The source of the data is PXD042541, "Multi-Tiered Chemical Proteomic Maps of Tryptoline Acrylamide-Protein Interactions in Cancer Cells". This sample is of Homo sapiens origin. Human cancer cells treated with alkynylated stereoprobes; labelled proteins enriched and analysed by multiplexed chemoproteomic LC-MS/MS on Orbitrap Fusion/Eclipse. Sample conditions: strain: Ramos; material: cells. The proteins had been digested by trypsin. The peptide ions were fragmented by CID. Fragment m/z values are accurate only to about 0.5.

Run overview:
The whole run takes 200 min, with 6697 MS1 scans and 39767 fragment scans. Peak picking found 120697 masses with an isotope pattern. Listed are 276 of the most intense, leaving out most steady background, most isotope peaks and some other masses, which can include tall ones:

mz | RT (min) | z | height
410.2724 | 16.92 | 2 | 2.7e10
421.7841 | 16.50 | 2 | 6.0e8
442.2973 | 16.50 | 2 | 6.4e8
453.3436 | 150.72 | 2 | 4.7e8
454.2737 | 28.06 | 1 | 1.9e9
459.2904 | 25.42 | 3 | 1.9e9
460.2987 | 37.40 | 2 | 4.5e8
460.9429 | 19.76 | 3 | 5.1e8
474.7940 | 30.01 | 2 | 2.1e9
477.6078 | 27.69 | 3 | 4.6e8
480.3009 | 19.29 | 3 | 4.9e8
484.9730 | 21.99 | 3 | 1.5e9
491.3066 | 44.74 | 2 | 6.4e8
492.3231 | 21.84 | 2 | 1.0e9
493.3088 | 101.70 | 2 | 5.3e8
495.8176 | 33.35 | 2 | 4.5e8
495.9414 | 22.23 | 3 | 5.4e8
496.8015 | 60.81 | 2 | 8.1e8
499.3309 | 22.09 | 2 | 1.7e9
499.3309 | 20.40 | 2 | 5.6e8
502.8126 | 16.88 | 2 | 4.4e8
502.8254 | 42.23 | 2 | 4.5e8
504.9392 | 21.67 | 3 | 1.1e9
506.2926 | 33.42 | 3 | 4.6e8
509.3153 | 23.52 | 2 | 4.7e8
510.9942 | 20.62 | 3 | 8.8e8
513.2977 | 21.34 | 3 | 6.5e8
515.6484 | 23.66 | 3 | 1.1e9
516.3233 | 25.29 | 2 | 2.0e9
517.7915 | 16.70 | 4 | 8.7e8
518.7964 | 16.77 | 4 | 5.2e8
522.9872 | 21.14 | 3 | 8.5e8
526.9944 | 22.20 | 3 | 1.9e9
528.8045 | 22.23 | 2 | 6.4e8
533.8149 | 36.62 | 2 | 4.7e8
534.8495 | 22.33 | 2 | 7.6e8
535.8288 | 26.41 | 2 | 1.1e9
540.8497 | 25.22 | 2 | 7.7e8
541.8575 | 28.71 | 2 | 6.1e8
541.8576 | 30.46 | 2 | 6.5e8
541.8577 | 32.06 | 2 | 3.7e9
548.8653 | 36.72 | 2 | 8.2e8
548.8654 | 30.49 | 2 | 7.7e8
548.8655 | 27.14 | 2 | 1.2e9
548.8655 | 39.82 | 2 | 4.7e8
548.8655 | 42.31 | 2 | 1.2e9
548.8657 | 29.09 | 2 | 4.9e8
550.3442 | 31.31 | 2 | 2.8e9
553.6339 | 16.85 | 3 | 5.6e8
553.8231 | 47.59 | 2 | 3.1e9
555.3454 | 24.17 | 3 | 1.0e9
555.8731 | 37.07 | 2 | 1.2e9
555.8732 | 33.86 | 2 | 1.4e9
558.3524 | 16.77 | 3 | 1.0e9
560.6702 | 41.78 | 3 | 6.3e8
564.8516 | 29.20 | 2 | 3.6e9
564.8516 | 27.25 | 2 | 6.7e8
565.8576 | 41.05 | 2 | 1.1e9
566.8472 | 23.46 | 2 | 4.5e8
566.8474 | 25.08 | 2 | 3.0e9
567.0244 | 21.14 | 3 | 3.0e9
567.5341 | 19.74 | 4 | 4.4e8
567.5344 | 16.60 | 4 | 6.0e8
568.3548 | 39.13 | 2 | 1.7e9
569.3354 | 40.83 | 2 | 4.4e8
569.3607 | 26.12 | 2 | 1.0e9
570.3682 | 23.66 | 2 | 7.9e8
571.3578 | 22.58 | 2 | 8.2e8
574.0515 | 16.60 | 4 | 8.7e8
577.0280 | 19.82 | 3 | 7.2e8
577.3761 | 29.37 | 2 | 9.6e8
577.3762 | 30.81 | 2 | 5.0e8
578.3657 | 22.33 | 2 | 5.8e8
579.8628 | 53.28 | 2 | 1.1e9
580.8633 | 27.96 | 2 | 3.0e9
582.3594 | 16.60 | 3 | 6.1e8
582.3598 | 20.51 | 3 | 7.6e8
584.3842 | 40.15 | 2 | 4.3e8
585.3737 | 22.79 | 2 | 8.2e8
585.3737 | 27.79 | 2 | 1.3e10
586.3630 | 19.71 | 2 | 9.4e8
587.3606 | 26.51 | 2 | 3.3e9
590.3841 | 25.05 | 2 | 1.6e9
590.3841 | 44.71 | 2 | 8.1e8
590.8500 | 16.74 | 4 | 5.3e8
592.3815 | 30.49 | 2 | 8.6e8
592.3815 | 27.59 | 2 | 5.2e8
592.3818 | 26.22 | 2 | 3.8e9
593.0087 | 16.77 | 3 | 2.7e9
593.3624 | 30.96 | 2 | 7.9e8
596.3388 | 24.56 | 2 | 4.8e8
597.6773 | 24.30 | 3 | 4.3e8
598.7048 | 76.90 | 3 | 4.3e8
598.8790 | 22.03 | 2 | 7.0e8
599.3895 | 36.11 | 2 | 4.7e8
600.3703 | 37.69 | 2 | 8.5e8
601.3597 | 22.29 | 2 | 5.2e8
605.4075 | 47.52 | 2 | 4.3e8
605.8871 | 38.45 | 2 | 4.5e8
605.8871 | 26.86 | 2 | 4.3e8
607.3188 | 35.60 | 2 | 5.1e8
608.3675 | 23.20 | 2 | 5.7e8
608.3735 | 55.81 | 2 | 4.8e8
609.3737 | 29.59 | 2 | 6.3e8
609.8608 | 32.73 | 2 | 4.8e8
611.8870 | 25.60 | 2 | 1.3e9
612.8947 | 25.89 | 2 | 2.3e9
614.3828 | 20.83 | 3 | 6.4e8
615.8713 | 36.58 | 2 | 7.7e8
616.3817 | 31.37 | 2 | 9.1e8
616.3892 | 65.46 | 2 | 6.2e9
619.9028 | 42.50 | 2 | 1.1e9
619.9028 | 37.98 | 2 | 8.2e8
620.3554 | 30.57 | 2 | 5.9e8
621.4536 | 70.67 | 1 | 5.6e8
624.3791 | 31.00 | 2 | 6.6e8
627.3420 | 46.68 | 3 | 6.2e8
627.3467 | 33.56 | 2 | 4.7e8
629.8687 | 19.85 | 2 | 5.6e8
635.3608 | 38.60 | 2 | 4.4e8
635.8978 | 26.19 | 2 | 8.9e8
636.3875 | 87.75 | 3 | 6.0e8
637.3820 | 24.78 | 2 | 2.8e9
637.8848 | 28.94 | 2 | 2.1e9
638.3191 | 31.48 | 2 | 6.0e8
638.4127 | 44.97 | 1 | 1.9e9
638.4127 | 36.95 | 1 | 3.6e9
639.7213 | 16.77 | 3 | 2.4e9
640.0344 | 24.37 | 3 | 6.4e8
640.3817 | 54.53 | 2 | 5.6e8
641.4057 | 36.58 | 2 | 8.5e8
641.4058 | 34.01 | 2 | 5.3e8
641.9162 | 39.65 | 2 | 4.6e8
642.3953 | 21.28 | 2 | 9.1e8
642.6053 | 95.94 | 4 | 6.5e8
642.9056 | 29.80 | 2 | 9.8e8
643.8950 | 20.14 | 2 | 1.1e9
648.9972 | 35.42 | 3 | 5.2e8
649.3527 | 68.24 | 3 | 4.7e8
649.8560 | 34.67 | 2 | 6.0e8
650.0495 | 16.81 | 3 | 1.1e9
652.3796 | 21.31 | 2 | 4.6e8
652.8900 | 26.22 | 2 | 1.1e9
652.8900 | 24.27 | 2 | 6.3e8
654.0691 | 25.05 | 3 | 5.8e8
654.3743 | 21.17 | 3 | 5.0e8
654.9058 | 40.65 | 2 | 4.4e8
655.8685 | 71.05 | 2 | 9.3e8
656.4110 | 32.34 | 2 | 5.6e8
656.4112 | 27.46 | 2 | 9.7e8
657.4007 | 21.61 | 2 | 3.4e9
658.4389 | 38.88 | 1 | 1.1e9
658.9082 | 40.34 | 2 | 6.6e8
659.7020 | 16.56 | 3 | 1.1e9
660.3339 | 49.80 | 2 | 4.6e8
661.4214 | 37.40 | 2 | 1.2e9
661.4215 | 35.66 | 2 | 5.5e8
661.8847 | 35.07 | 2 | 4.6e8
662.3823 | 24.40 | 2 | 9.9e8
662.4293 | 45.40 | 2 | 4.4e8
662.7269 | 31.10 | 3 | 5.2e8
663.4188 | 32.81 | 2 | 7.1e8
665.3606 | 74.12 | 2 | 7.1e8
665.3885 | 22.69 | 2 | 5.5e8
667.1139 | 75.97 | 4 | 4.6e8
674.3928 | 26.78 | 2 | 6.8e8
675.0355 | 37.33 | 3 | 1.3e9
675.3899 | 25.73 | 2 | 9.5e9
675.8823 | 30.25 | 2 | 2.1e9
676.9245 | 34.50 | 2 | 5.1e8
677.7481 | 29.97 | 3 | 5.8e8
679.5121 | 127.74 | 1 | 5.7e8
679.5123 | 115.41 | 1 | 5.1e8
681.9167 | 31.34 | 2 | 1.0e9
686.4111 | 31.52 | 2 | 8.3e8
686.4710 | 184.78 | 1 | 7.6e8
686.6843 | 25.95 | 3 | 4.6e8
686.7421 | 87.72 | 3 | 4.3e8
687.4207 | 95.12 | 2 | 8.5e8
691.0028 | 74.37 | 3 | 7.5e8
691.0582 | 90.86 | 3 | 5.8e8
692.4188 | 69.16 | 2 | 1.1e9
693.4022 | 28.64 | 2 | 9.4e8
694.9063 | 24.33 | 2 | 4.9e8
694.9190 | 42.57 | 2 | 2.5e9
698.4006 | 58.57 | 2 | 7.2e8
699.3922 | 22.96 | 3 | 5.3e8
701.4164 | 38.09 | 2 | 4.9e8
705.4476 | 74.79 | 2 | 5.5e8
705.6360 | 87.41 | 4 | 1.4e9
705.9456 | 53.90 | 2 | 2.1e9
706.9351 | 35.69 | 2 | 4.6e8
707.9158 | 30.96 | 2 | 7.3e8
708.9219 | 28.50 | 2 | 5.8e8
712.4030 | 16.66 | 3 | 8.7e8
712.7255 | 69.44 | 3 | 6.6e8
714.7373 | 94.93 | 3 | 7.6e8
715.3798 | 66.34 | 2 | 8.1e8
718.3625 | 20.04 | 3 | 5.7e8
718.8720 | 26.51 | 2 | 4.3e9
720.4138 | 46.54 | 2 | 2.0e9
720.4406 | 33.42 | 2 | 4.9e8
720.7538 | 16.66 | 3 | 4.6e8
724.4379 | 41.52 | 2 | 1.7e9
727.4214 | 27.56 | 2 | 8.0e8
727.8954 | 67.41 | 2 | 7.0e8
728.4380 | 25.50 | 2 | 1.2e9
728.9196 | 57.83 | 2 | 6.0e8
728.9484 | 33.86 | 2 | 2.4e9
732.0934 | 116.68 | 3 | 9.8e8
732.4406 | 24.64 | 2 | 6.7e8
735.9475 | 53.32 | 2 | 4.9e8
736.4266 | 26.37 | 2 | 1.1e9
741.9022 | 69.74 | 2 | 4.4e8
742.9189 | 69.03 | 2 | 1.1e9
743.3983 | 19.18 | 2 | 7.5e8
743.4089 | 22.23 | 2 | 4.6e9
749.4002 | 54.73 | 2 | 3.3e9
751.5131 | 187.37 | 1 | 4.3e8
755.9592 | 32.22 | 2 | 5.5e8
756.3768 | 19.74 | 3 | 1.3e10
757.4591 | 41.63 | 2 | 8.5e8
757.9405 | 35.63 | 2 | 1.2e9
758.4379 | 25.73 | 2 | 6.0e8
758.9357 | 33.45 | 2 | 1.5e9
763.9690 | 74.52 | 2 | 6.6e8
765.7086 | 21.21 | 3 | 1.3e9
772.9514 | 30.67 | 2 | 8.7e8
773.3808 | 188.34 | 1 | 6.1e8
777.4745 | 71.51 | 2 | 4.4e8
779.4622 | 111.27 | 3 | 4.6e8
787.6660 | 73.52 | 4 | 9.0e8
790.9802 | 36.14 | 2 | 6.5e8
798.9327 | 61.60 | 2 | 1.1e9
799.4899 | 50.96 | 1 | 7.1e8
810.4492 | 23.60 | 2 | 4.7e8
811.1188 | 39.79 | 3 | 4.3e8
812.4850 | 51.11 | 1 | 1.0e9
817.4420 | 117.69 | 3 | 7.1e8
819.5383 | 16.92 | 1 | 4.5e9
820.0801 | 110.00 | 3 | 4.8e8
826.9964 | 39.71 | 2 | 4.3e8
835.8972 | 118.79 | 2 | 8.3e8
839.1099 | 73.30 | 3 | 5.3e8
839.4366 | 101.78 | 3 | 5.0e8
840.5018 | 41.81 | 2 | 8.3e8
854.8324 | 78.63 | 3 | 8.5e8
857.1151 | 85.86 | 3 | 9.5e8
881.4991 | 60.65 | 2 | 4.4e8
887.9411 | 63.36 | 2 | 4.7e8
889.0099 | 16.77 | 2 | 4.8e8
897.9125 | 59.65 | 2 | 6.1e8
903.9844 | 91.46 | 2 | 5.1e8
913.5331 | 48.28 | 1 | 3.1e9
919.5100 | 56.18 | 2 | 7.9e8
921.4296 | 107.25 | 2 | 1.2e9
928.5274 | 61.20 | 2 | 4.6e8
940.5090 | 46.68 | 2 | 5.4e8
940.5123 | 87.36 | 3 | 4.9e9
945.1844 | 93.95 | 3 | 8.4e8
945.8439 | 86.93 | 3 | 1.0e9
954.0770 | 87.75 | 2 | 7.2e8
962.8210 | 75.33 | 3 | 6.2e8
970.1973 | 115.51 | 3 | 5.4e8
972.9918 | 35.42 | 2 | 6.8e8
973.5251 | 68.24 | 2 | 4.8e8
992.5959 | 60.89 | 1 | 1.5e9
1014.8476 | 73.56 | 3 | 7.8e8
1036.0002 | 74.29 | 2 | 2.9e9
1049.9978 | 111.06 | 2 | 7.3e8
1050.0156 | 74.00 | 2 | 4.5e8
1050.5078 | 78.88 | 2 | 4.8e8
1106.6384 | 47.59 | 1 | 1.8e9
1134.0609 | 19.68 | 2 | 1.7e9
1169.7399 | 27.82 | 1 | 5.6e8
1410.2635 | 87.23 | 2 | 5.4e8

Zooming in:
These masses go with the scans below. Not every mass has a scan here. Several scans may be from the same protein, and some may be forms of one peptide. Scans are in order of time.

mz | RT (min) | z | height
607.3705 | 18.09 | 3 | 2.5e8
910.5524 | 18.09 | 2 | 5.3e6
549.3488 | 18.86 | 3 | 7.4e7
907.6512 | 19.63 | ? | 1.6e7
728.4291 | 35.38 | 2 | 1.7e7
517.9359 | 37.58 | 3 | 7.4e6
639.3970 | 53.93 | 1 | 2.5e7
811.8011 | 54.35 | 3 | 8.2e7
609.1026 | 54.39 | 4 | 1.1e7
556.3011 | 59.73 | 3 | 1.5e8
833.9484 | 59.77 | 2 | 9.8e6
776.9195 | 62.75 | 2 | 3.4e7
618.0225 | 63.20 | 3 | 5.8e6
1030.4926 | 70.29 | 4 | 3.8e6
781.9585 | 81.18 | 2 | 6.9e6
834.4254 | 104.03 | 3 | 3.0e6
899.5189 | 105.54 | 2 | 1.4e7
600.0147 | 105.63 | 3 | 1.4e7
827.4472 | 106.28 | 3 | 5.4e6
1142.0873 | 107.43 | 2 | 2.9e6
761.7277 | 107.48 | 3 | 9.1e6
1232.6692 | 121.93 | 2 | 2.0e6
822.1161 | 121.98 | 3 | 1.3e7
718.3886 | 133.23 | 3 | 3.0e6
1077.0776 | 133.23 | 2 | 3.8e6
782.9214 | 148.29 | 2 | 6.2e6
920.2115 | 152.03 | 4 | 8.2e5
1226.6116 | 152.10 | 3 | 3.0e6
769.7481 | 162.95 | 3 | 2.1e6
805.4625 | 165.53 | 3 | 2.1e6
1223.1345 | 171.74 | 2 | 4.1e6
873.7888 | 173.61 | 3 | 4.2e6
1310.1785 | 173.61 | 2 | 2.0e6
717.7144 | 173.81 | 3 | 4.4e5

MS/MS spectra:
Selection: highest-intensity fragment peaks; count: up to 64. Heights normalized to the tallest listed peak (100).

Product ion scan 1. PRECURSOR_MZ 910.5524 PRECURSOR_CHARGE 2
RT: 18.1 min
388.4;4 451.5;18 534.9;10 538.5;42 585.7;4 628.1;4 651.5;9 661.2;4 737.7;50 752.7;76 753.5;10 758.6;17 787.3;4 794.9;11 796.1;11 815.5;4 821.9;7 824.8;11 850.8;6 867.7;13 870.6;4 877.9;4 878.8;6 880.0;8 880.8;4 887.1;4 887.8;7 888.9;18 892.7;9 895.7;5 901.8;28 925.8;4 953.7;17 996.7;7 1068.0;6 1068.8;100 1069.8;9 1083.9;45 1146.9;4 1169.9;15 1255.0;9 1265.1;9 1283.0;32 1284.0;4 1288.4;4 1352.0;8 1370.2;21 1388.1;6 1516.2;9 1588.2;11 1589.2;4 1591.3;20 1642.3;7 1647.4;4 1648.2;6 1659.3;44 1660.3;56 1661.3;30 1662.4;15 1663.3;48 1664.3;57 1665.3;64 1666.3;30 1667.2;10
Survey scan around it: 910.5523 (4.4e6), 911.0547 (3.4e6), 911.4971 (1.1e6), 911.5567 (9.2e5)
Proposed peptide: [+304.2071]-K[+304.2071]SEDTISK[+304.2071]
Est. probability: 0.99
Protein: Gamma-interferon-inducible protein 16 (IFI16, Q16666)
Fragment ions: y1 at 451.5; y2 at 538.5; b5^2 at 585.7; y3 at 651.5; b1 at 737.7; y4 at 752.7; y4+i at 753.5; b2 at 824.8; y5-17 at 850.8; y5 at 867.7; parent-18^2 at 901.8; a3 at 925.8; b3 at 953.7; y6 at 996.7; b4 at 1068.8; b4+i at 1069.8; y7 at 1083.9; b5 at 1169.9; a6 at 1255.0; b6-18 at 1265.1; b6 at 1283.0; b6+i at 1284.0; b7-18 at 1352.0; b7 at 1370.2

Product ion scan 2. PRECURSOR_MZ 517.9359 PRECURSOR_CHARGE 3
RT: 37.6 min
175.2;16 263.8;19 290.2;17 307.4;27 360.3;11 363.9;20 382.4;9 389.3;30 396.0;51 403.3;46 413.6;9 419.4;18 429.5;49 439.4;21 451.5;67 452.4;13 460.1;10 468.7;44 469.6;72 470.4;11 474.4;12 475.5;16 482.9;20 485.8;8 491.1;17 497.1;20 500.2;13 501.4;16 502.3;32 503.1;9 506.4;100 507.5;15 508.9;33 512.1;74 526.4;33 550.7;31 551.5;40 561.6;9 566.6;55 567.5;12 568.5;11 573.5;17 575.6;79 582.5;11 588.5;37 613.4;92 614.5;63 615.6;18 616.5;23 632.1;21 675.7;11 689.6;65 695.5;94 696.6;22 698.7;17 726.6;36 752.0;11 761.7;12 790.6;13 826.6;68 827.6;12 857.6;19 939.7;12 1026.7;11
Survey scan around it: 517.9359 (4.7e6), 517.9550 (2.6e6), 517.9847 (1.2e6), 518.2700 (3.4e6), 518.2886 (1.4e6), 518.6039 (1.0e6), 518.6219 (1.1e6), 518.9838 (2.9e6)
Proposed peptide: [+304.2071]-NFEMLSHVDR
Est. probability: 0.99
Protein: Zinc finger MYM-type protein 3 (ZMYM3, Q14202)
Fragment ions: y1 at 175.2; y4^2 at 263.8; y2 at 290.2; y5^2 at 307.4; y6^2 at 363.9; y3 at 389.3; b1 at 419.4; y7^2 at 429.5; parent-18^3 at 512.1; y4 at 526.4; b2 at 566.6; b7-18^2 at 573.5; b7^2 at 582.5; y5 at 613.4; b8^2 at 632.1; b9^2 at 689.6; b3 at 695.5; b3+i at 696.6; y6 at 726.6; b4 at 826.6; b4+i at 827.6; y7 at 857.6; b5 at 939.7; b6 at 1026.7

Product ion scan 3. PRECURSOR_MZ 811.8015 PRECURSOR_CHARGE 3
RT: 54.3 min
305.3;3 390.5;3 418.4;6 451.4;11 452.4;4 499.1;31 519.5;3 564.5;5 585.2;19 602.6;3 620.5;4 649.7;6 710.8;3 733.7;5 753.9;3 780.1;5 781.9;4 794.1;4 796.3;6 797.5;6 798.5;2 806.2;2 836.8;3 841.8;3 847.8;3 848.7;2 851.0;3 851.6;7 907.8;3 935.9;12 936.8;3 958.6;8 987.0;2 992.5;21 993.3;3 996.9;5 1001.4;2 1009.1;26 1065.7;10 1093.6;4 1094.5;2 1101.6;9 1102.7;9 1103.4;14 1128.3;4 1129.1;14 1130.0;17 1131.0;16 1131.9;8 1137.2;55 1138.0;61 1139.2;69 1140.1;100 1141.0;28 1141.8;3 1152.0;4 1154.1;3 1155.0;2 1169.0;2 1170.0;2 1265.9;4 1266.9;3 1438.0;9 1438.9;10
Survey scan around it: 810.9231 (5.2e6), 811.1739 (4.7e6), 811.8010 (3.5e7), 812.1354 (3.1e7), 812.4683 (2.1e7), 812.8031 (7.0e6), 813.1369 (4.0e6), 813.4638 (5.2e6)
Proposed peptide: [+304.2071]-LTTINC[+57.0215]EEGDK[+304.2071]LK[+304.2071]
Est. probability: 0.99
Protein: Gamma-interferon-inducible protein 16 (IFI16, Q16666)
Fragment ions: a1 at 390.5; b1 at 418.4; y1 at 451.4; y1+i at 452.4; y3^2 at 499.1; b2 at 519.5; y2 at 564.5; y5^2 at 585.2; b3 at 620.5; y6^2 at 649.7; b4 at 733.7; y8^2 at 794.1; b5 at 847.8; b5+i at 848.7; y9^2 at 851.0; y10^2 at 907.8; b11^2 at 935.9; y3 at 996.9; y5 at 1169.0; y5+i at 1170.0; b8 at 1265.9; b8+i at 1266.9; b10 at 1438.0

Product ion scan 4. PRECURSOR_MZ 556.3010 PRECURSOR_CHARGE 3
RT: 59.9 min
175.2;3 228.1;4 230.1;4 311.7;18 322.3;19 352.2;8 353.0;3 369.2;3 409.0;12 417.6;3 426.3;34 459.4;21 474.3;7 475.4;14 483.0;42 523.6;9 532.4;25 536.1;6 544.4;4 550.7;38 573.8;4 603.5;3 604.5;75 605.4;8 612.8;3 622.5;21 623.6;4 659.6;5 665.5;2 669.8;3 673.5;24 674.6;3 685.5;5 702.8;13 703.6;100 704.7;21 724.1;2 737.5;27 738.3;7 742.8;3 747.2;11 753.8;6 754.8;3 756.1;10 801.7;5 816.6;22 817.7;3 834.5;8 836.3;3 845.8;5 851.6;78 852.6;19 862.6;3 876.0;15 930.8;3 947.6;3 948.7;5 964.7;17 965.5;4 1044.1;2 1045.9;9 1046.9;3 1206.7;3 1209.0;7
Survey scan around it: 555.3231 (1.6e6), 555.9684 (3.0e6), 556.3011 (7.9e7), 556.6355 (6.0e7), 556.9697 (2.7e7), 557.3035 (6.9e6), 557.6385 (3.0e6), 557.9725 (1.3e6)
Proposed peptide: [+304.2071]-GLEVINDYHFR
Est. probability: 0.99
Protein: Gamma-interferon-inducible protein 16 (IFI16, Q16666) (or a close relative)
Fragment ions: y1 at 175.2; y4^2 at 311.7; y2 at 322.3; b5^2 at 409.0; y6^2 at 426.3; y3 at 459.4; b2 at 475.4; y7^2 at 483.0; b7^2 or y8-18^2 at 523.6; y8^2 at 532.4; parent-18^3 at 550.7; b3 at 604.5; y4 at 622.5; y4+i at 623.6; b9^2 at 673.5; b4-18 at 685.5; b4 at 703.6; b4+i at 704.7; y5 at 737.5; y5+i at 738.3; b10^2 at 747.2; b5 at 816.6; b5+i at 817.7; y6-17 at 834.5; y6 at 851.6; y6+i at 852.6; b6 at 930.8; y7 at 964.7

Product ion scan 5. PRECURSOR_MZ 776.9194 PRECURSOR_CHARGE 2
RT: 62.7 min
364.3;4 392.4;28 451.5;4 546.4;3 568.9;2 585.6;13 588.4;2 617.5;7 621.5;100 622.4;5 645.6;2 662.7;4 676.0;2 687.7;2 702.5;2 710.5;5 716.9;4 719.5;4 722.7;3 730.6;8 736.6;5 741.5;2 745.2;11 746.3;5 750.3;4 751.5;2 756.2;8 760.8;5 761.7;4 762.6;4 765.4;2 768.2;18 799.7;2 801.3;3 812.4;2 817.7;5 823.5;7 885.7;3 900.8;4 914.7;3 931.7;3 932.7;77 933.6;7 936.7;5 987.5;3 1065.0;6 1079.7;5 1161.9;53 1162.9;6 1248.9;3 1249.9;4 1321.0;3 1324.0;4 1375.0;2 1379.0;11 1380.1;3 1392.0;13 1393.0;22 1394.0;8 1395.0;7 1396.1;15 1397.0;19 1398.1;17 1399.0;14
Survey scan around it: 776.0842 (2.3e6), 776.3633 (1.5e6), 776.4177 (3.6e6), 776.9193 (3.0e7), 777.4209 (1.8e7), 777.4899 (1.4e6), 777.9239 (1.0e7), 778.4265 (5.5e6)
Proposed peptide: [+304.2071]-SPQLSDFGLER
Est. probability: 0.99
Protein: Spindle and kinetochore-associated protein 3 (SKA3, Q8IX90)
Fragment ions: a1 at 364.3; b1 at 392.4; b3 at 617.5; y5 at 621.5; y5+i at 622.4; y6-17 at 719.5; b4 at 730.6; y6 at 736.6; parent-18^2 at 768.2; b5-18 at 799.7; b5 at 817.7; y7 at 823.5; b6-18 at 914.7; b6 at 932.7; b6+i at 933.6; y8 at 936.7; b7 at 1079.7; y10 at 1161.9; y10+i at 1162.9; b9 at 1249.9; b10 at 1379.0; b10+i at 1380.1

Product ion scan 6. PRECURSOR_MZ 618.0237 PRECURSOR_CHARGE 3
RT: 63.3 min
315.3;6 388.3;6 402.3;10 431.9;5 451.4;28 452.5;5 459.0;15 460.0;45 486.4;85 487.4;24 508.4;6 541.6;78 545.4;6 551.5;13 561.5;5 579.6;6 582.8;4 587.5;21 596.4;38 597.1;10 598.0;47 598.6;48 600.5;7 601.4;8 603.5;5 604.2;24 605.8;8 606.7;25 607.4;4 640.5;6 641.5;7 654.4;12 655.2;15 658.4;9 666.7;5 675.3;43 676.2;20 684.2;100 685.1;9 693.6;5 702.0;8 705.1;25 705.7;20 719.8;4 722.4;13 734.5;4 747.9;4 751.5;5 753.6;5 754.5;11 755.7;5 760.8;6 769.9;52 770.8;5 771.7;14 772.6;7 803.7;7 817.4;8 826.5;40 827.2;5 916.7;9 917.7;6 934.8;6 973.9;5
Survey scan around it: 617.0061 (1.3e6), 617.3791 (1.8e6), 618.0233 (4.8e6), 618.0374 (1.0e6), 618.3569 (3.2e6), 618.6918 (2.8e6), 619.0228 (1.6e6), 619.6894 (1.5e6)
Proposed peptide: NSLETLLYK[+304.2071]PVDR
Est. probability: 0.99
Protein: Breakpoint cluster region protein (BCR, P11274)
Fragment ions: b3 at 315.3; b8-18^2 at 459.0; y5^2 at 460.0; y4 at 486.4; y4+i at 487.4; y6^2 at 541.6; b5 at 545.4; y7^2 at 598.0; y8^2 at 654.4; b6 at 658.4; b9^2 at 684.2; y9^2 at 705.1; y10^2 at 769.9; y11^2 at 826.5

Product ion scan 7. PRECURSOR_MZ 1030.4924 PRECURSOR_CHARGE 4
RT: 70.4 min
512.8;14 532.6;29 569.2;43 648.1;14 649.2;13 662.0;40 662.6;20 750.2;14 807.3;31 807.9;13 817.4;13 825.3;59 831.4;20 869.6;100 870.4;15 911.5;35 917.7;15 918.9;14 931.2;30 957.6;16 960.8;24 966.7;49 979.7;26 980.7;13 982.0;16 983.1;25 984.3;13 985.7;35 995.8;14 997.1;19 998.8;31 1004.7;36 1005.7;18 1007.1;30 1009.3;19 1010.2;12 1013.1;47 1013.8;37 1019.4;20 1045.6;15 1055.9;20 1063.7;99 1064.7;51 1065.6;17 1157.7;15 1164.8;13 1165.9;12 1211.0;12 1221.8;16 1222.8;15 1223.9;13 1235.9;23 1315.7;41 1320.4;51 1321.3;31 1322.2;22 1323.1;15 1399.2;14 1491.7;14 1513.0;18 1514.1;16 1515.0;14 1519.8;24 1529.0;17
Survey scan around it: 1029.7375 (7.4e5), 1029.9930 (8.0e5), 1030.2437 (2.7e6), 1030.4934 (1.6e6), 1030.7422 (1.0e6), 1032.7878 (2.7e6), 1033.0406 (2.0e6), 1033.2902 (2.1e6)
Proposed peptide: [+304.2071]-K[+304.2071]TGQIWPNDGEGAFHGDADGSFGTPPGYGC[+57.0215]AADR picked at isotope +2
Est. probability: 0.90
Protein: Breakpoint cluster region protein (BCR, P11274)
Fragment ions: b4^2 at 512.8; y10^2 at 532.6; b5^2 at 569.2; b6^2 at 662.0; b17^3 at 807.3; b9^2 at 825.3; y8 at 869.6; y9 at 966.7; y20-18^2 or a4 at 995.8; y20^2 at 1004.7; y10-18 or b25-18^3 at 1045.6; b14^2 at 1055.9; y10 at 1063.7; y10+i at 1064.7; y11 at 1164.8; y11+i at 1165.9; y12 at 1221.8; y12+i at 1222.8; y15 at 1513.0; y15+i at 1514.1

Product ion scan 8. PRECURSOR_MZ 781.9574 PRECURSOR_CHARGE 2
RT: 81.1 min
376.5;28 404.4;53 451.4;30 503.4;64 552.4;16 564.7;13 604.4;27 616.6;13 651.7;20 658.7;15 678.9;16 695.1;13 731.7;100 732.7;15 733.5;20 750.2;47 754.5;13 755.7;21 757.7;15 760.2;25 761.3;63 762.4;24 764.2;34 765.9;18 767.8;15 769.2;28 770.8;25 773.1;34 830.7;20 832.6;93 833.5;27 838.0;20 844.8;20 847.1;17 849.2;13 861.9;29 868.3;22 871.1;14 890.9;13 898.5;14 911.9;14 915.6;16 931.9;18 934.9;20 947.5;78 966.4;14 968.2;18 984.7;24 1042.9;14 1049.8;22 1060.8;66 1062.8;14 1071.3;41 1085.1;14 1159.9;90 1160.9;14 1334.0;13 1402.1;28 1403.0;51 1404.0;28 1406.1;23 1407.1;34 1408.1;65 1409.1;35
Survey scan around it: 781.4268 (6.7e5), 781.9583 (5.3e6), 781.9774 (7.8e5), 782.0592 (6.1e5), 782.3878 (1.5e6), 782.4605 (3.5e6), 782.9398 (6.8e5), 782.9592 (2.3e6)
Proposed peptide: [+304.2071]-VVLDVTEQISR
Est. probability: 0.99
Protein: TATA box-binding protein-associated factor RNA polymerase I subunit C (TAF1C, Q15572)
Fragment ions: a1 at 376.5; b1 at 404.4; y4 or b2 at 503.4; b3 at 616.6; b4 at 731.7; b4+i at 732.7; y6 at 733.5; parent-18^2 at 773.1; b5 at 830.7; y7 at 832.6; y7+i at 833.5; y8 at 947.5; y9 or b7 at 1060.8; y10 at 1159.9; y10+i at 1160.9

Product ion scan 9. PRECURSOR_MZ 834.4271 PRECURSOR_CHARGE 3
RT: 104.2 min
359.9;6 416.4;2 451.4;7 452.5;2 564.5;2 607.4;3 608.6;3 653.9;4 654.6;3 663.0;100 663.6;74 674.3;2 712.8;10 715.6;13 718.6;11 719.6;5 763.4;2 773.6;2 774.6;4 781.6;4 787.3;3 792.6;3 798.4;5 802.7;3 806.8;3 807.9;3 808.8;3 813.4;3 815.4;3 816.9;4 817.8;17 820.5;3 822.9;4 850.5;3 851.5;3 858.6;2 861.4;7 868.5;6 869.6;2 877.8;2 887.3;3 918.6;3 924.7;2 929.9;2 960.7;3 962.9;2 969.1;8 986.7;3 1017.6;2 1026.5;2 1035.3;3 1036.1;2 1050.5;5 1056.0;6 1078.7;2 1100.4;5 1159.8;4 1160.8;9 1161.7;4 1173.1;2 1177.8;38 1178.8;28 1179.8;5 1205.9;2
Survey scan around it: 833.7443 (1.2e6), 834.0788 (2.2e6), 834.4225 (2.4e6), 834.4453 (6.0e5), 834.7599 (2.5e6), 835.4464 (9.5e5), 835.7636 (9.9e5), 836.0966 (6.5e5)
Proposed peptide: SDAEYTNSPLVPTFC[+57.0215]TPGLK[+304.2071]
Est. probability: 0.60
Protein: Spindle and kinetochore-associated protein 3 (SKA3, Q8IX90), if the peptide is right
Fragment ions: y1 at 451.4; y1+i at 452.5; y2 at 564.5; y9^2 at 663.0; y10^2 at 712.8; y4 at 718.6; y4+i at 719.6; b7-18 at 763.4; b7 at 781.6; y12^2 at 817.8; b8-18 at 850.5; b8 at 868.5; b8+i at 869.6; b10 at 1078.7; b11 at 1177.8; b11+i at 1178.8

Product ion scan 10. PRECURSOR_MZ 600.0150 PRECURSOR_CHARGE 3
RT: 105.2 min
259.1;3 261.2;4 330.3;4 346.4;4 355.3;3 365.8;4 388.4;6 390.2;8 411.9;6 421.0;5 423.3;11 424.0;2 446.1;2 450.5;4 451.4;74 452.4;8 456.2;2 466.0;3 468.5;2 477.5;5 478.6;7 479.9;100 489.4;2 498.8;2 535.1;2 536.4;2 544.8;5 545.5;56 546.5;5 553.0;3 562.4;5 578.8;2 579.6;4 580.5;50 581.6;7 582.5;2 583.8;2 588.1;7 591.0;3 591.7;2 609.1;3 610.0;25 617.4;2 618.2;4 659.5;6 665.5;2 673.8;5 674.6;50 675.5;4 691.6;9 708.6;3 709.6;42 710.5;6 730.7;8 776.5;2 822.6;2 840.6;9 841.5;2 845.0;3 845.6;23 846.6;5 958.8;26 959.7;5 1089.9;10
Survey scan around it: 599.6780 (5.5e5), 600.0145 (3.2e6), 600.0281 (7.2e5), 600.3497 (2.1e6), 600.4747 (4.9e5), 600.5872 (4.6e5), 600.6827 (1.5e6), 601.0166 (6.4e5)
Proposed peptide: [+304.2071]-IQIADLMEEK[+304.2071]
Est. probability: 0.99
Protein: Gamma-interferon-inducible protein 16 (IFI16, Q16666) (or a close relative)
Fragment ions: b5^2 at 423.3; y1 at 451.4; y1+i at 452.4; y5^2 at 477.5; b6^2 at 479.9; y6^2 at 535.1; b7^2 at 545.5; y2-18 at 562.4; y2 at 580.5; y2+i at 581.6; b8^2 at 610.0; b3 at 659.5; b9-18^2 at 665.5; b9^2 at 674.6; y3 at 709.6; y3+i at 710.5; b4 at 730.7; y4-18 at 822.6; y4 at 840.6; y4+i at 841.5; b5 at 845.6; b5+i at 846.6; b6 at 958.8; b6+i at 959.7; b7 at 1089.9

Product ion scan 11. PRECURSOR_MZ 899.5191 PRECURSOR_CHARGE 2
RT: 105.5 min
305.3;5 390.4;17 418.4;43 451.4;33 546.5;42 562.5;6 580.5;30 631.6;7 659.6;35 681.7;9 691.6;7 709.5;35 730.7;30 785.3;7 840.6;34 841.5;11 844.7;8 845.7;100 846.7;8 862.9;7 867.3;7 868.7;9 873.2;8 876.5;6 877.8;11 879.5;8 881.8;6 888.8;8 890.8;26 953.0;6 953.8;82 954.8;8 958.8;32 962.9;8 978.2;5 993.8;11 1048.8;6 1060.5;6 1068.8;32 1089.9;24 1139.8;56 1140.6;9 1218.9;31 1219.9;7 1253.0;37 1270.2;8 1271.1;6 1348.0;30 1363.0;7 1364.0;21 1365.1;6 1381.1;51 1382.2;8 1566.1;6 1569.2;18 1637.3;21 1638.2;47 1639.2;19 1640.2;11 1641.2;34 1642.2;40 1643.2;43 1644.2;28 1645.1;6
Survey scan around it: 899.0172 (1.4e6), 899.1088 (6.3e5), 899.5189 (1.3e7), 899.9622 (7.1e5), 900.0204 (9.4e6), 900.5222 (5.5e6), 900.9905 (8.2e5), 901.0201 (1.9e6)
Same neutral mass as scan 10, in a different charge state and at about the same time. The peaks in common include scan 10's b4, b5, b6, b7, y1, y2, y3 and y4.
Proposed peptide: [+304.2071]-IQIADLMEEK[+304.2071]
Est. probability: 0.99
Protein: Gamma-interferon-inducible protein 16 (IFI16, Q16666) (or a close relative)
Fragment ions: a1 at 390.4; b1 at 418.4; y1 at 451.4; b2 at 546.5; y2-18 at 562.5; y2 at 580.5; a3 at 631.6; b3 at 659.6; y3-18 at 691.6; y3 at 709.5; b4 at 730.7; y4 at 840.6; y4+i at 841.5; b5 at 845.7; b5+i at 846.7; parent-18^2 at 890.8; y5 at 953.8; y5+i at 954.8; b6 at 958.8; y6 at 1068.8; b7 at 1089.9; y7 at 1139.8; b8 at 1218.9; b8+i at 1219.9; y8 at 1253.0; b9 at 1348.0; y9-18 at 1363.0; y9 at 1381.1; y9+i at 1382.2

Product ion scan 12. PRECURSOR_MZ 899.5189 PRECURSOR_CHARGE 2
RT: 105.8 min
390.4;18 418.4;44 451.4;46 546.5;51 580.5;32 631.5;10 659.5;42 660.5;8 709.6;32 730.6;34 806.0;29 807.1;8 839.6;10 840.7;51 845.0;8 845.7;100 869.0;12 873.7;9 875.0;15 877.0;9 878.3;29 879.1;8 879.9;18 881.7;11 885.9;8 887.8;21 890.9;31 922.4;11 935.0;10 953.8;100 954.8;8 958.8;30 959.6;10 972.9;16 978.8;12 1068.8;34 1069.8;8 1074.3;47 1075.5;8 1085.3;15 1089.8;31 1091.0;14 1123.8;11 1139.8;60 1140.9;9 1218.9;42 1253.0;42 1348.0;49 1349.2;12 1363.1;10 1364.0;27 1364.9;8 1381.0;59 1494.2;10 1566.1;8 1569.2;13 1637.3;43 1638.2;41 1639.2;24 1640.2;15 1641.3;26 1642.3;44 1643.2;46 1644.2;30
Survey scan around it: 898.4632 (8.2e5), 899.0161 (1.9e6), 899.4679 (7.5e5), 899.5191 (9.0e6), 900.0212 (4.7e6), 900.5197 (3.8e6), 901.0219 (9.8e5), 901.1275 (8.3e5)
The same neutral mass as scan 10, at another charge. The peaks in common include that scan's b4, b5, b6, b7, y1, y2, y3 and y4.
Proposed peptide: [+304.2071]-IQIADLMEEK[+304.2071]
Est. probability: 0.99
Protein: Gamma-interferon-inducible protein 16 (IFI16, Q16666) (or a close relative)
Fragment ions: a1 at 390.4; b1 at 418.4; y1 at 451.4; b2 at 546.5; y2 at 580.5; a3 at 631.5; b3 at 659.5; b3+i at 660.5; y3 at 709.6; b4 at 730.6; y4 at 840.7; b5 at 845.7; parent-18^2 at 890.9; y5 at 953.8; y5+i at 954.8; b6 at 958.8; b6+i at 959.6; y6 at 1068.8; y6+i at 1069.8; b7 at 1089.8; y7 at 1139.8; y7+i at 1140.9; b8 at 1218.9; y8 at 1253.0; b9 at 1348.0; b9+i at 1349.2; y9-17 at 1364.0; y9-17+i at 1364.9; y9 at 1381.0

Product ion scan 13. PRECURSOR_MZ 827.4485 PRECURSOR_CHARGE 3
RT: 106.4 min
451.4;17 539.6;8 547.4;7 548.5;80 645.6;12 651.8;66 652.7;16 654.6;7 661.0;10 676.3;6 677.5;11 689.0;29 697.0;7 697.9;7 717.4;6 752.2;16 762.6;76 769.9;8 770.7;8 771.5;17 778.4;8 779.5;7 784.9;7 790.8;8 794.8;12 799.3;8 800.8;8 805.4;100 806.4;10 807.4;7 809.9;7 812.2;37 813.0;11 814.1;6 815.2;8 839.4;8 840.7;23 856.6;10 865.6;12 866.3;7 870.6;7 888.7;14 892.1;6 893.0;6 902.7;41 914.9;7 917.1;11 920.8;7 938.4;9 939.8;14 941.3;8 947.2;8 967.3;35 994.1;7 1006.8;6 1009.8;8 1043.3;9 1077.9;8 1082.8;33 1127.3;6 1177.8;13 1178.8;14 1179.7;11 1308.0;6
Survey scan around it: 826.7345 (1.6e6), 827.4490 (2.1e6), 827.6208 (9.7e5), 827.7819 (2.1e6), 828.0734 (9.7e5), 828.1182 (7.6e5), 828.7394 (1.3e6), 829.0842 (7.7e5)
Proposed peptide: [+304.2071]-EVM[+15.9949]VLNATESFVYEPK[+304.2071]
Est. probability: 0.99
Protein: Gamma-interferon-inducible protein 16 (IFI16, Q16666)
Fragment ions: y1 at 451.4; b7^2 at 539.6; y2 at 548.5; b9-18^2 at 645.6; y8^2 at 651.8; b9^2 at 654.6; y3 at 677.5; b10-18^2 at 689.0; b10^2 at 697.9; b11-18^2 at 762.6; b11^2 at 771.5; b12-18^2 at 812.2; y4 at 840.7; y13-18^2 at 892.1; b13^2 at 902.7; y5 at 939.8; b14^2 at 967.3; b8 at 1178.8; b8+i at 1179.7

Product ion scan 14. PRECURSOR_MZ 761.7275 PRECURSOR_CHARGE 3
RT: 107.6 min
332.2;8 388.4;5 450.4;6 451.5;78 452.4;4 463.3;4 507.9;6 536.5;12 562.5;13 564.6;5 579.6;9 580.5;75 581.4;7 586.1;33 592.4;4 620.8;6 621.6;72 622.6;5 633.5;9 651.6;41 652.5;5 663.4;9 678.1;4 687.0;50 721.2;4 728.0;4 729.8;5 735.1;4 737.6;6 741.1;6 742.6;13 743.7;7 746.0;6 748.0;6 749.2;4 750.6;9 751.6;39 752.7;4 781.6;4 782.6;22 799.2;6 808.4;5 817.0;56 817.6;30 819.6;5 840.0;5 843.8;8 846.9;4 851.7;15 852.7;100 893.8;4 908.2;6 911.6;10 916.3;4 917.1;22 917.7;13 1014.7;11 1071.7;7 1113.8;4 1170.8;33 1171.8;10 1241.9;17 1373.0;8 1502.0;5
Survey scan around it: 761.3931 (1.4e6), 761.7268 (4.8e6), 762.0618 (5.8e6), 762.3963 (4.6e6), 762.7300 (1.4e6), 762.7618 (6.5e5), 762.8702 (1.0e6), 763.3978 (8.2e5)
Proposed peptide: [+304.2071]-AFVDNYGVAMEMAEK[+304.2071]
Est. probability: 0.99
Protein: Breakpoint cluster region protein (BCR, P11274)
Fragment ions: y1 at 451.5; y1+i at 452.4; b7^2 at 536.5; y2-18 at 562.5; y2 at 580.5; y2+i at 581.4; b8^2 at 586.1; b9^2 at 621.6; y3-18 at 633.5; y3 at 651.6; y3+i at 652.5; b10-18^2 at 678.1; b10^2 at 687.0; b4 at 737.6; b11-18^2 at 742.6; b11^2 at 751.6; y4 at 782.6; b12^2 at 817.0; b5 at 851.7; b13^2 at 852.7; b14-18^2 at 908.2; y5 at 911.6; b14^2 at 917.1; b6 at 1014.7; b7 at 1071.7; y7 at 1113.8; b8 at 1170.8; b8+i at 1171.8; b9 at 1241.9; b10 at 1373.0

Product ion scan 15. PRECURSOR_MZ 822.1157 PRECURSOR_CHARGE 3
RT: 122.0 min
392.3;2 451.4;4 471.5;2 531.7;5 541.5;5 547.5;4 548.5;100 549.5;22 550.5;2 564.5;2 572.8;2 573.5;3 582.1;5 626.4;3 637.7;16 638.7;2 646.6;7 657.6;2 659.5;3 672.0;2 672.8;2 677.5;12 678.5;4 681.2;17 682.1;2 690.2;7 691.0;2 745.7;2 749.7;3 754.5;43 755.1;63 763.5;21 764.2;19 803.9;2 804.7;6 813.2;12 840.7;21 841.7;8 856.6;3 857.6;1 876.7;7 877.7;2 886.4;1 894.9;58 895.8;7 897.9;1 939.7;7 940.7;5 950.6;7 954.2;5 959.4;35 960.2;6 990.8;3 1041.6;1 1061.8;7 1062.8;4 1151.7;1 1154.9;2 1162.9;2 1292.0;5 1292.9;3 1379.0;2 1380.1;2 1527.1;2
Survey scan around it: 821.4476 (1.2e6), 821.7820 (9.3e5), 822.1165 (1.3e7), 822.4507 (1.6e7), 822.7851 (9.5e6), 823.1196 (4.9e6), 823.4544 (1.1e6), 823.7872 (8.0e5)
Relative to scan 13, the neutral mass is about 16.00 Da lighter. Shared peaks include that scan's y1, y2, y3, y4 and y5. Shifted by that mass, divided by the ion's charge: scan 13's b10^2 to 690.2, b13^2 to 894.9, b14^2 to 959.4.
Proposed peptide: [+304.2071]-EVMVLNATESFVYEPK[+304.2071]
Est. probability: 0.99
Protein: Gamma-interferon-inducible protein 16 (IFI16, Q16666)
Fragment ions: y1 at 451.4; y2 at 548.5; y2+i at 549.5; b8^2 at 582.1; b9-18^2 at 637.7; y3-18 at 659.5; y3 at 677.5; y3+i at 678.5; b10-18^2 at 681.2; b10^2 at 690.2; b11-18^2 at 754.5; b4 at 763.5; b12^2 at 813.2; y4 at 840.7; y4+i at 841.7; b5 at 876.7; b5+i at 877.7; b13^2 at 894.9; y5 at 939.7; y5+i at 940.7; b14^2 at 959.4; b6 at 990.8; b7 at 1061.8; b7+i at 1062.8; b9 at 1292.0; b9+i at 1292.9

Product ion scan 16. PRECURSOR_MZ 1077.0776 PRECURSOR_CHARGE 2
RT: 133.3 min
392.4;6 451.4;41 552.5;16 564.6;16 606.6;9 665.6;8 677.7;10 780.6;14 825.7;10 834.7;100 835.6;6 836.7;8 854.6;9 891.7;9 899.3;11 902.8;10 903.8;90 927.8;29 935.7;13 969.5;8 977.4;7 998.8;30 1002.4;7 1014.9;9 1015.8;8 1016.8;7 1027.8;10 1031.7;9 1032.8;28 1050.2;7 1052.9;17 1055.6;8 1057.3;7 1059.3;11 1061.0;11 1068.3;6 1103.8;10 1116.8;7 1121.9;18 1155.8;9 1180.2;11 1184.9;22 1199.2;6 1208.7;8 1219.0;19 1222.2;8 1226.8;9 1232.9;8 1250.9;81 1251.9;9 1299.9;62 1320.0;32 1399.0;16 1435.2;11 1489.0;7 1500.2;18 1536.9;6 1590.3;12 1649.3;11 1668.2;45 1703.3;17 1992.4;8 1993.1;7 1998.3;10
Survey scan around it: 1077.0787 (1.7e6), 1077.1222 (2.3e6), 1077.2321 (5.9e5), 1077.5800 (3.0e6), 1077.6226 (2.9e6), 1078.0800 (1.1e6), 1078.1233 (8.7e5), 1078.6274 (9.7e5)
Proposed peptide: VSGLEPATVDWAFDLTK[+304.2071]
Est. probability: 0.99
Protein: N-alpha-acetyltransferase 40 (NAA40, Q86UY6)
Fragment ions: y1 at 451.4; y2 at 552.5; y3 at 665.6; y4 at 780.6; y12-18^2 at 825.7; y12^2 at 834.7; b9-18 at 836.7; b9 at 854.6; y13^2 at 899.3; y5 at 927.8; b10 at 969.5; y6 at 998.8; y16^2 at 1027.8; parent-18^2 at 1068.3; b11 at 1155.8; y7 at 1184.9; b12-18 at 1208.7; b12 at 1226.8; y8 at 1299.9; y9 at 1399.0; b14 at 1489.0; y10 at 1500.2; y12 at 1668.2; b16 at 1703.3

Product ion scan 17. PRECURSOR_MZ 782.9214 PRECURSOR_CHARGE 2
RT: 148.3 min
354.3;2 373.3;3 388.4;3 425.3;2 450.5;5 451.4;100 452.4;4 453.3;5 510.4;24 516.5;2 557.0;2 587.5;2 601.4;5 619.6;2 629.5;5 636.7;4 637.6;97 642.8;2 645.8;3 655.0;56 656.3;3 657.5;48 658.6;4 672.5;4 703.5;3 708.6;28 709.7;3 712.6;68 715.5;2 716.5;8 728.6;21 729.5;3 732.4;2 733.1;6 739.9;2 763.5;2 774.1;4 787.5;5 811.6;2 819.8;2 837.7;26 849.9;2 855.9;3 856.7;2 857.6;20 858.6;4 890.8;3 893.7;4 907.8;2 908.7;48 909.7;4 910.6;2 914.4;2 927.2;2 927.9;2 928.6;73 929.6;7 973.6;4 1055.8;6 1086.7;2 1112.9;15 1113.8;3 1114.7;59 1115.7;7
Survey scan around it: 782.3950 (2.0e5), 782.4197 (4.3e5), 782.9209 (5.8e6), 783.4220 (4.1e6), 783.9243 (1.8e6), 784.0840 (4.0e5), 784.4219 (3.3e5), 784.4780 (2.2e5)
Proposed peptide: [+42.0106]-VDPVGFAEAWK[+304.2071]
Est. probability: 0.99
Protein: Breakpoint cluster region protein (BCR, P11274)
Fragment ions: b3 at 354.3; y1 at 451.4; y1+i at 452.4; b4 at 453.3; b5 at 510.4; y2-18 at 619.6; a6 at 629.5; y2 at 637.6; y9^2 at 655.0; b6 at 657.5; b6+i at 658.6; y3 at 708.6; y3+i at 709.7; y10^2 at 712.6; b7 at 728.6; b7+i at 729.5; parent-18^2 at 774.1; y4 at 837.7; b8 at 857.6; b8+i at 858.6; y5-18 at 890.8; y5 at 908.7; y5+i at 909.7; b9 at 928.6; b9+i at 929.6; y6 at 1055.8; y7 at 1112.9; y7+i at 1113.8; b10 at 1114.7; b10+i at 1115.7

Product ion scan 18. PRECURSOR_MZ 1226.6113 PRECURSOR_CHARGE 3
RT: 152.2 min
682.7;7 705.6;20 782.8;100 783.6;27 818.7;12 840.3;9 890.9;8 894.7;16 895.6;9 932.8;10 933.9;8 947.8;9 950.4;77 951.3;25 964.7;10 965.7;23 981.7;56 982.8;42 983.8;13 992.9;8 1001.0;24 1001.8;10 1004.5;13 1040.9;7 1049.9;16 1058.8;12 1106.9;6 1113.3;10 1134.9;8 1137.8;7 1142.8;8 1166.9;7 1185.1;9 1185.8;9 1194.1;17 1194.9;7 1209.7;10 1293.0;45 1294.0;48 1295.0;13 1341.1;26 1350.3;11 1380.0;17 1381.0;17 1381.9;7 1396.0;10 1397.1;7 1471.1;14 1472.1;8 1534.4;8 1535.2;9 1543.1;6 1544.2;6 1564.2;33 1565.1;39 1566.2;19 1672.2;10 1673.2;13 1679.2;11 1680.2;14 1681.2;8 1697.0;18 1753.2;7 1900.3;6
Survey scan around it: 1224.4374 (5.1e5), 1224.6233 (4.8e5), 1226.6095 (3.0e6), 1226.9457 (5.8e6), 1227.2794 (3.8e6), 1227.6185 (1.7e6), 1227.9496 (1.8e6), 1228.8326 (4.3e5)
Proposed peptide: [+304.2071]-TSLVLNSDTC[+57.0215]FENLTDPSSPTISSYENLLR
Est. probability: 0.90
Protein: Spindle and kinetochore-associated protein 3 (SKA3, Q8IX90)
Fragment ions: b4 at 705.6; y14^2 at 782.8; b5 at 818.7; y15^2 at 840.3; y16^2 at 890.9; y7 at 894.7; y7+i at 895.6; b6 at 932.8; b6+i at 933.9; b14^2 at 950.4; y8-17 at 964.7; y8 at 981.7; y8+i at 982.8; b7-18 at 1001.8; y18^2 at 1004.5; b8 at 1134.9; b19-18^2 at 1185.1; b19^2 at 1194.1; y11 or b21^2 at 1293.0; y12 at 1380.0; y12+i at 1381.0; b10 at 1396.0; b10+i at 1397.1; b11 at 1543.1; b11+i at 1544.2; y14 at 1564.2; y14+i at 1565.1; b12 at 1672.2; y15 at 1679.2; y15+i at 1680.2

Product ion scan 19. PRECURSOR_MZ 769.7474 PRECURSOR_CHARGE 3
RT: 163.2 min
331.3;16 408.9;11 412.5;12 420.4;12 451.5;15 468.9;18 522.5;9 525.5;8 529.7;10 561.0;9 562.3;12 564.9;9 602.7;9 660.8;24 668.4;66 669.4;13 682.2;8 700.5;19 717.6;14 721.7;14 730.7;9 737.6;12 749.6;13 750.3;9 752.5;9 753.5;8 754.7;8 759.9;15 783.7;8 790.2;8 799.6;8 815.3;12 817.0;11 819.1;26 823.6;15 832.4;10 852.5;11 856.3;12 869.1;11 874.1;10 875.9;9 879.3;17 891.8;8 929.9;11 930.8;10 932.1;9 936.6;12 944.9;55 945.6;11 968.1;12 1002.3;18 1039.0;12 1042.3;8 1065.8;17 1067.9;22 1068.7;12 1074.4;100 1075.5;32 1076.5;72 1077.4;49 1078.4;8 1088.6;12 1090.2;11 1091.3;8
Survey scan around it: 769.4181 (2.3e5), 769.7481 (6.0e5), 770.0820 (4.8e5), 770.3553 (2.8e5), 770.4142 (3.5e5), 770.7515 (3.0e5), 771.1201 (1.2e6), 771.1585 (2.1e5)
Proposed peptide: [+304.2071]-DFQQLLAELEQEVERR
Est. probability: 0.90
Protein: 2-oxoglutarate and iron-dependent oxygenase domain-containing protein 2 (OGFOD2, Q6N063)
Fragment ions: y2 at 331.3; y6^2 at 408.9; b1 or y10^3 at 420.4; y8^2 at 529.7; b4 at 823.6; b5 at 936.6; y15^2 at 944.9; y7 at 945.6

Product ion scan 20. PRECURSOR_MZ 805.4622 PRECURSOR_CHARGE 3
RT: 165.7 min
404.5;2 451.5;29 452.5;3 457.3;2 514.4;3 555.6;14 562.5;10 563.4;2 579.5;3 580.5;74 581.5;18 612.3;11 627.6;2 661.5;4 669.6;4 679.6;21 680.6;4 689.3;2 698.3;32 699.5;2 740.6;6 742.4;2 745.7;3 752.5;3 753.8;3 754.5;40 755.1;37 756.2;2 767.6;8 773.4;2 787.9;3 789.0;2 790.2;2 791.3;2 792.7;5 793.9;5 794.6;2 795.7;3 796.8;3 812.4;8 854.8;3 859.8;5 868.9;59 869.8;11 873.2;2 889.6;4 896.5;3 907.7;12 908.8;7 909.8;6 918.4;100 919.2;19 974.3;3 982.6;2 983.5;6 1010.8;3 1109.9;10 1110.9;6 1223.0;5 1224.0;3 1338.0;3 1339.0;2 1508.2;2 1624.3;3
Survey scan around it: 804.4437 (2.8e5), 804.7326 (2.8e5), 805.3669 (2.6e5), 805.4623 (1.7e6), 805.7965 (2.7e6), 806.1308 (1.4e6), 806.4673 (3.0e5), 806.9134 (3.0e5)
Proposed peptide: [+304.2071]-VYDITNVLDGIDLVEK[+304.2071]
Est. probability: 0.99
Protein: Transcription factor E2F6 (E2F6, O75461)
Fragment ions: b1 at 404.5; y1 at 451.5; y1+i at 452.5; b7^2 at 555.6; y2-18 at 562.5; y2 at 580.5; y2+i at 581.5; b8^2 at 612.3; y3-18 at 661.5; b9^2 at 669.6; y3 at 679.6; y3+i at 680.6; b10^2 at 698.3; b11^2 at 754.5; a4 at 767.6; y4 at 792.7; b4 at 795.7; b13^2 at 868.9; y5-18 at 889.6; y5 at 907.7; y5+i at 908.8; b14^2 at 918.4; b6 at 1010.8; b7 at 1109.9; b7+i at 1110.9; b8 at 1223.0; b8+i at 1224.0; b9 at 1338.0; b9+i at 1339.0

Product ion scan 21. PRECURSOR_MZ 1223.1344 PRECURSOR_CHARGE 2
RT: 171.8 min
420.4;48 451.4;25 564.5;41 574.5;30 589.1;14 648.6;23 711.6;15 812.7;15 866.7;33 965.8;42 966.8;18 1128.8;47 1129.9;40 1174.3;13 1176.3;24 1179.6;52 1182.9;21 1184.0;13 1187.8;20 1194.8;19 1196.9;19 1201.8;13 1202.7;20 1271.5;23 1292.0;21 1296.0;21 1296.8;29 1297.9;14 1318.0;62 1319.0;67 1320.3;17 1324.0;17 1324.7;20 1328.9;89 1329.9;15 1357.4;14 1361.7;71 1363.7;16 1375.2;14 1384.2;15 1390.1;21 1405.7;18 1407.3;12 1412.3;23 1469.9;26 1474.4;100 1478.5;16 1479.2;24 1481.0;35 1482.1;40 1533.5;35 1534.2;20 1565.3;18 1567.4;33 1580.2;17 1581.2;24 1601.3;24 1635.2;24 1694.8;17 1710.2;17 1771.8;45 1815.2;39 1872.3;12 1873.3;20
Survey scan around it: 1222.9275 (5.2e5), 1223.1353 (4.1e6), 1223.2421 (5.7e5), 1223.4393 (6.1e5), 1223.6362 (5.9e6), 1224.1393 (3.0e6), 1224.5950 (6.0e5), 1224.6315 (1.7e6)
Proposed peptide: no peptide assigned

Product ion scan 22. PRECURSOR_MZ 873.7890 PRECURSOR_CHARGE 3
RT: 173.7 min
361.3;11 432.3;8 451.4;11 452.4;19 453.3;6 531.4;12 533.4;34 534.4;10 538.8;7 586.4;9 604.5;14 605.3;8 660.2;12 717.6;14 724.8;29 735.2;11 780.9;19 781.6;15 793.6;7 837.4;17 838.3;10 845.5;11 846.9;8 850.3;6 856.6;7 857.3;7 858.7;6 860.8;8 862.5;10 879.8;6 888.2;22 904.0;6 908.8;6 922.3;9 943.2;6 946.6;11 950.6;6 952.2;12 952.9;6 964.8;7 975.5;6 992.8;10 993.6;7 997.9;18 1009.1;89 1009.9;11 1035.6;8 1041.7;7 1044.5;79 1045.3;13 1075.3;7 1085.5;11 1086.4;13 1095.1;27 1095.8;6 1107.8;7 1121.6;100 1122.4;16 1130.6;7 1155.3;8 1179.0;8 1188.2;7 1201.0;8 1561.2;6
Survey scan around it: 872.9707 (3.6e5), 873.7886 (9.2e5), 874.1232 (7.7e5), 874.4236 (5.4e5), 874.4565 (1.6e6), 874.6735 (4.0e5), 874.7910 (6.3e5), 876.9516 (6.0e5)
Proposed peptide: [+304.2071]-FPEDGPELEEILTQLATADAR
Est. probability: 0.99
Protein: Dipeptidyl peptidase 3 (DPP3, Q9NY33)
Fragment ions: y3 at 361.3; y4 at 432.3; b1 at 452.4; b1+i at 453.3; b2-18 at 531.4; y5 at 533.4; y5+i at 534.4; y6-18 at 586.4; y6 at 604.5; b9^2 at 660.2; y7 at 717.6; b10^2 at 724.8; b11^2 at 780.9; b4 at 793.6; y15^2 or b12^2 at 837.4; y8 at 845.5; b13^2 at 888.2; b14-18^2 at 943.2; y9 at 946.6; b14^2 at 952.2; y10-18 at 1041.7; b16^2 at 1044.5

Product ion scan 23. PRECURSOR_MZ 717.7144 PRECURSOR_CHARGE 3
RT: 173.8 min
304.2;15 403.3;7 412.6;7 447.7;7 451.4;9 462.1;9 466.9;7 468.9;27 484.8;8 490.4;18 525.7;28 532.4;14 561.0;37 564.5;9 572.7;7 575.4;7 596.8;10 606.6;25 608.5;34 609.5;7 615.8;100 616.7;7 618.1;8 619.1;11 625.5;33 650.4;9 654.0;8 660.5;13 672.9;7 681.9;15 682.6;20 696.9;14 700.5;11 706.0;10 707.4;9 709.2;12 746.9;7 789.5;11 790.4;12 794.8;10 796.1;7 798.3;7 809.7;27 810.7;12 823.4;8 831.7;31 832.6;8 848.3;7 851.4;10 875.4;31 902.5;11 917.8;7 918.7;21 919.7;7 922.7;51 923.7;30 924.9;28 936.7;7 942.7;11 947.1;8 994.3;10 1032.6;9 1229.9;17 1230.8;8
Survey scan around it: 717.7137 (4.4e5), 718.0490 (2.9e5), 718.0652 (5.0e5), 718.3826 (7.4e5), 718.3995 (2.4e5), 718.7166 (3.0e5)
Compared with scan 19, the neutral mass is about 156.10 Da lighter. The peaks in common include scan 19's b4 and b5. Moved by the same mass: scan 19's y7 to 789.5 (y6 here).
Proposed peptide: [+304.2071]-DFQQLLAELEQEVER
Est. probability: 0.90
Protein: 2-oxoglutarate and iron-dependent oxygenase domain-containing protein 2 (OGFOD2, Q6N063)
Fragment ions: y2 at 304.2; y3 at 403.3; y4 at 532.4; b7^2 at 561.0; y10^2 at 608.5; b8^2 at 625.5; y5 at 660.5; b9^2 at 681.9; y6 at 789.5; b4 at 823.4; b12^2 at 875.4; y7 at 902.5; b5-18 at 918.7; b5 at 936.7; b6-17 at 1032.6

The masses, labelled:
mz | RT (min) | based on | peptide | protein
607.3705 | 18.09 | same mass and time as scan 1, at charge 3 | [+304.2071]-K[+304.2071]SEDTISK[+304.2071] | IFI16
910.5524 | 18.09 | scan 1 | [+304.2071]-K[+304.2071]SEDTISK[+304.2071] | IFI16
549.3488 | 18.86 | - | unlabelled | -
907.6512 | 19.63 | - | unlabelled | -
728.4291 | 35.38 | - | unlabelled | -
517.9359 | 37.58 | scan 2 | [+304.2071]-NFEMLSHVDR | ZMYM3
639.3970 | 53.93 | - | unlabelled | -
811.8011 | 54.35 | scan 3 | [+304.2071]-LTTINC[+57.0215]EEGDK[+304.2071]LK[+304.2071] | IFI16
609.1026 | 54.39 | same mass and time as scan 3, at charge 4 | [+304.2071]-LTTINC[+57.0215]EEGDK[+304.2071]LK[+304.2071] | IFI16
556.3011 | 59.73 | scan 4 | [+304.2071]-GLEVINDYHFR | IFI16 (or a close relative)
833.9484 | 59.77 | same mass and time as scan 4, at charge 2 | [+304.2071]-GLEVINDYHFR | IFI16 (or a close relative)
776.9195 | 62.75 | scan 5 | [+304.2071]-SPQLSDFGLER | SKA3
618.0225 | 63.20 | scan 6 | NSLETLLYK[+304.2071]PVDR | BCR
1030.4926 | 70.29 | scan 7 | [+304.2071]-K[+304.2071]TGQIWPNDGEGAFHGDADGSFGTPPGYGC[+57.0215]AADR picked at isotope +2 | BCR
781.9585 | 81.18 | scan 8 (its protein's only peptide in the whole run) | [+304.2071]-VVLDVTEQISR | TAF1C (rests on one peptide)
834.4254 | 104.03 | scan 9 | SDAEYTNSPLVPTFC[+57.0215]TPGLK[+304.2071] (uncertain) | SKA3, if the peptide is right
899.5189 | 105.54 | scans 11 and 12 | [+304.2071]-IQIADLMEEK[+304.2071] | IFI16 (or a close relative)
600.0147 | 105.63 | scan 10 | [+304.2071]-IQIADLMEEK[+304.2071] | IFI16 (or a close relative)
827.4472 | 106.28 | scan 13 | [+304.2071]-EVM[+15.9949]VLNATESFVYEPK[+304.2071] | IFI16
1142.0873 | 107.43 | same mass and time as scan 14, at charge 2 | [+304.2071]-AFVDNYGVAMEMAEK[+304.2071] | BCR
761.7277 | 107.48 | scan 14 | [+304.2071]-AFVDNYGVAMEMAEK[+304.2071] | BCR
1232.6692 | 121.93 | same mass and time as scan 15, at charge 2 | [+304.2071]-EVMVLNATESFVYEPK[+304.2071] | IFI16
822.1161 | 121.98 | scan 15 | [+304.2071]-EVMVLNATESFVYEPK[+304.2071] | IFI16
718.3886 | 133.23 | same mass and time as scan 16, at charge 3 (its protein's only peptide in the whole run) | VSGLEPATVDWAFDLTK[+304.2071] | NAA40 (rests on one peptide)
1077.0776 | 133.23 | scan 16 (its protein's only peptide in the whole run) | VSGLEPATVDWAFDLTK[+304.2071] | NAA40 (rests on one peptide)
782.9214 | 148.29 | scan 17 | [+42.0106]-VDPVGFAEAWK[+304.2071] | BCR
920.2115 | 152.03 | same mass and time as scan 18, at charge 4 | [+304.2071]-TSLVLNSDTC[+57.0215]FENLTDPSSPTISSYENLLR | SKA3
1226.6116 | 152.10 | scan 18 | [+304.2071]-TSLVLNSDTC[+57.0215]FENLTDPSSPTISSYENLLR | SKA3
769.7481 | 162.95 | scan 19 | [+304.2071]-DFQQLLAELEQEVERR | OGFOD2
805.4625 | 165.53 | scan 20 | [+304.2071]-VYDITNVLDGIDLVEK[+304.2071] | E2F6
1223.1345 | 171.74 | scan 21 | unlabelled | -
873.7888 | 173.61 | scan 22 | [+304.2071]-FPEDGPELEEILTQLATADAR | DPP3
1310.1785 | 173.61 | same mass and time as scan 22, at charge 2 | [+304.2071]-FPEDGPELEEILTQLATADAR | DPP3
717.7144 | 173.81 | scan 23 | [+304.2071]-DFQQLLAELEQEVER | OGFOD2

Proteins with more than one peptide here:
- Scans 1, 3, 4, 10, 11, 12, 13 and 15: 5 peptides of Gamma-interferon-inducible protein 16 (IFI16, Q16666). These scans cover residues 13-23, 46-55, 444-451, 579-594 and 722-734 of its 785 residues. 2 of the peptides could also come from a close relative.
- Scans 5 and 18: 2 peptides of Spindle and kinetochore-associated protein 3 (SKA3, Q8IX90). These scans cover residues 155-165 and 328-357 of its 412 residues. Scan 9 may belong here too.
- Scans 6, 7, 14 and 17: 4 peptides of Breakpoint cluster region protein (BCR, P11274). These scans cover residues 2-12, 409-442, 593-607 and 637-649 of its 1271 residues.
- Scans 19 and 23: 2 peptides of 2-oxoglutarate and iron-dependent oxygenase domain-containing protein 2 (OGFOD2, Q6N063). These scans cover residues 56-71 of its 350 residues.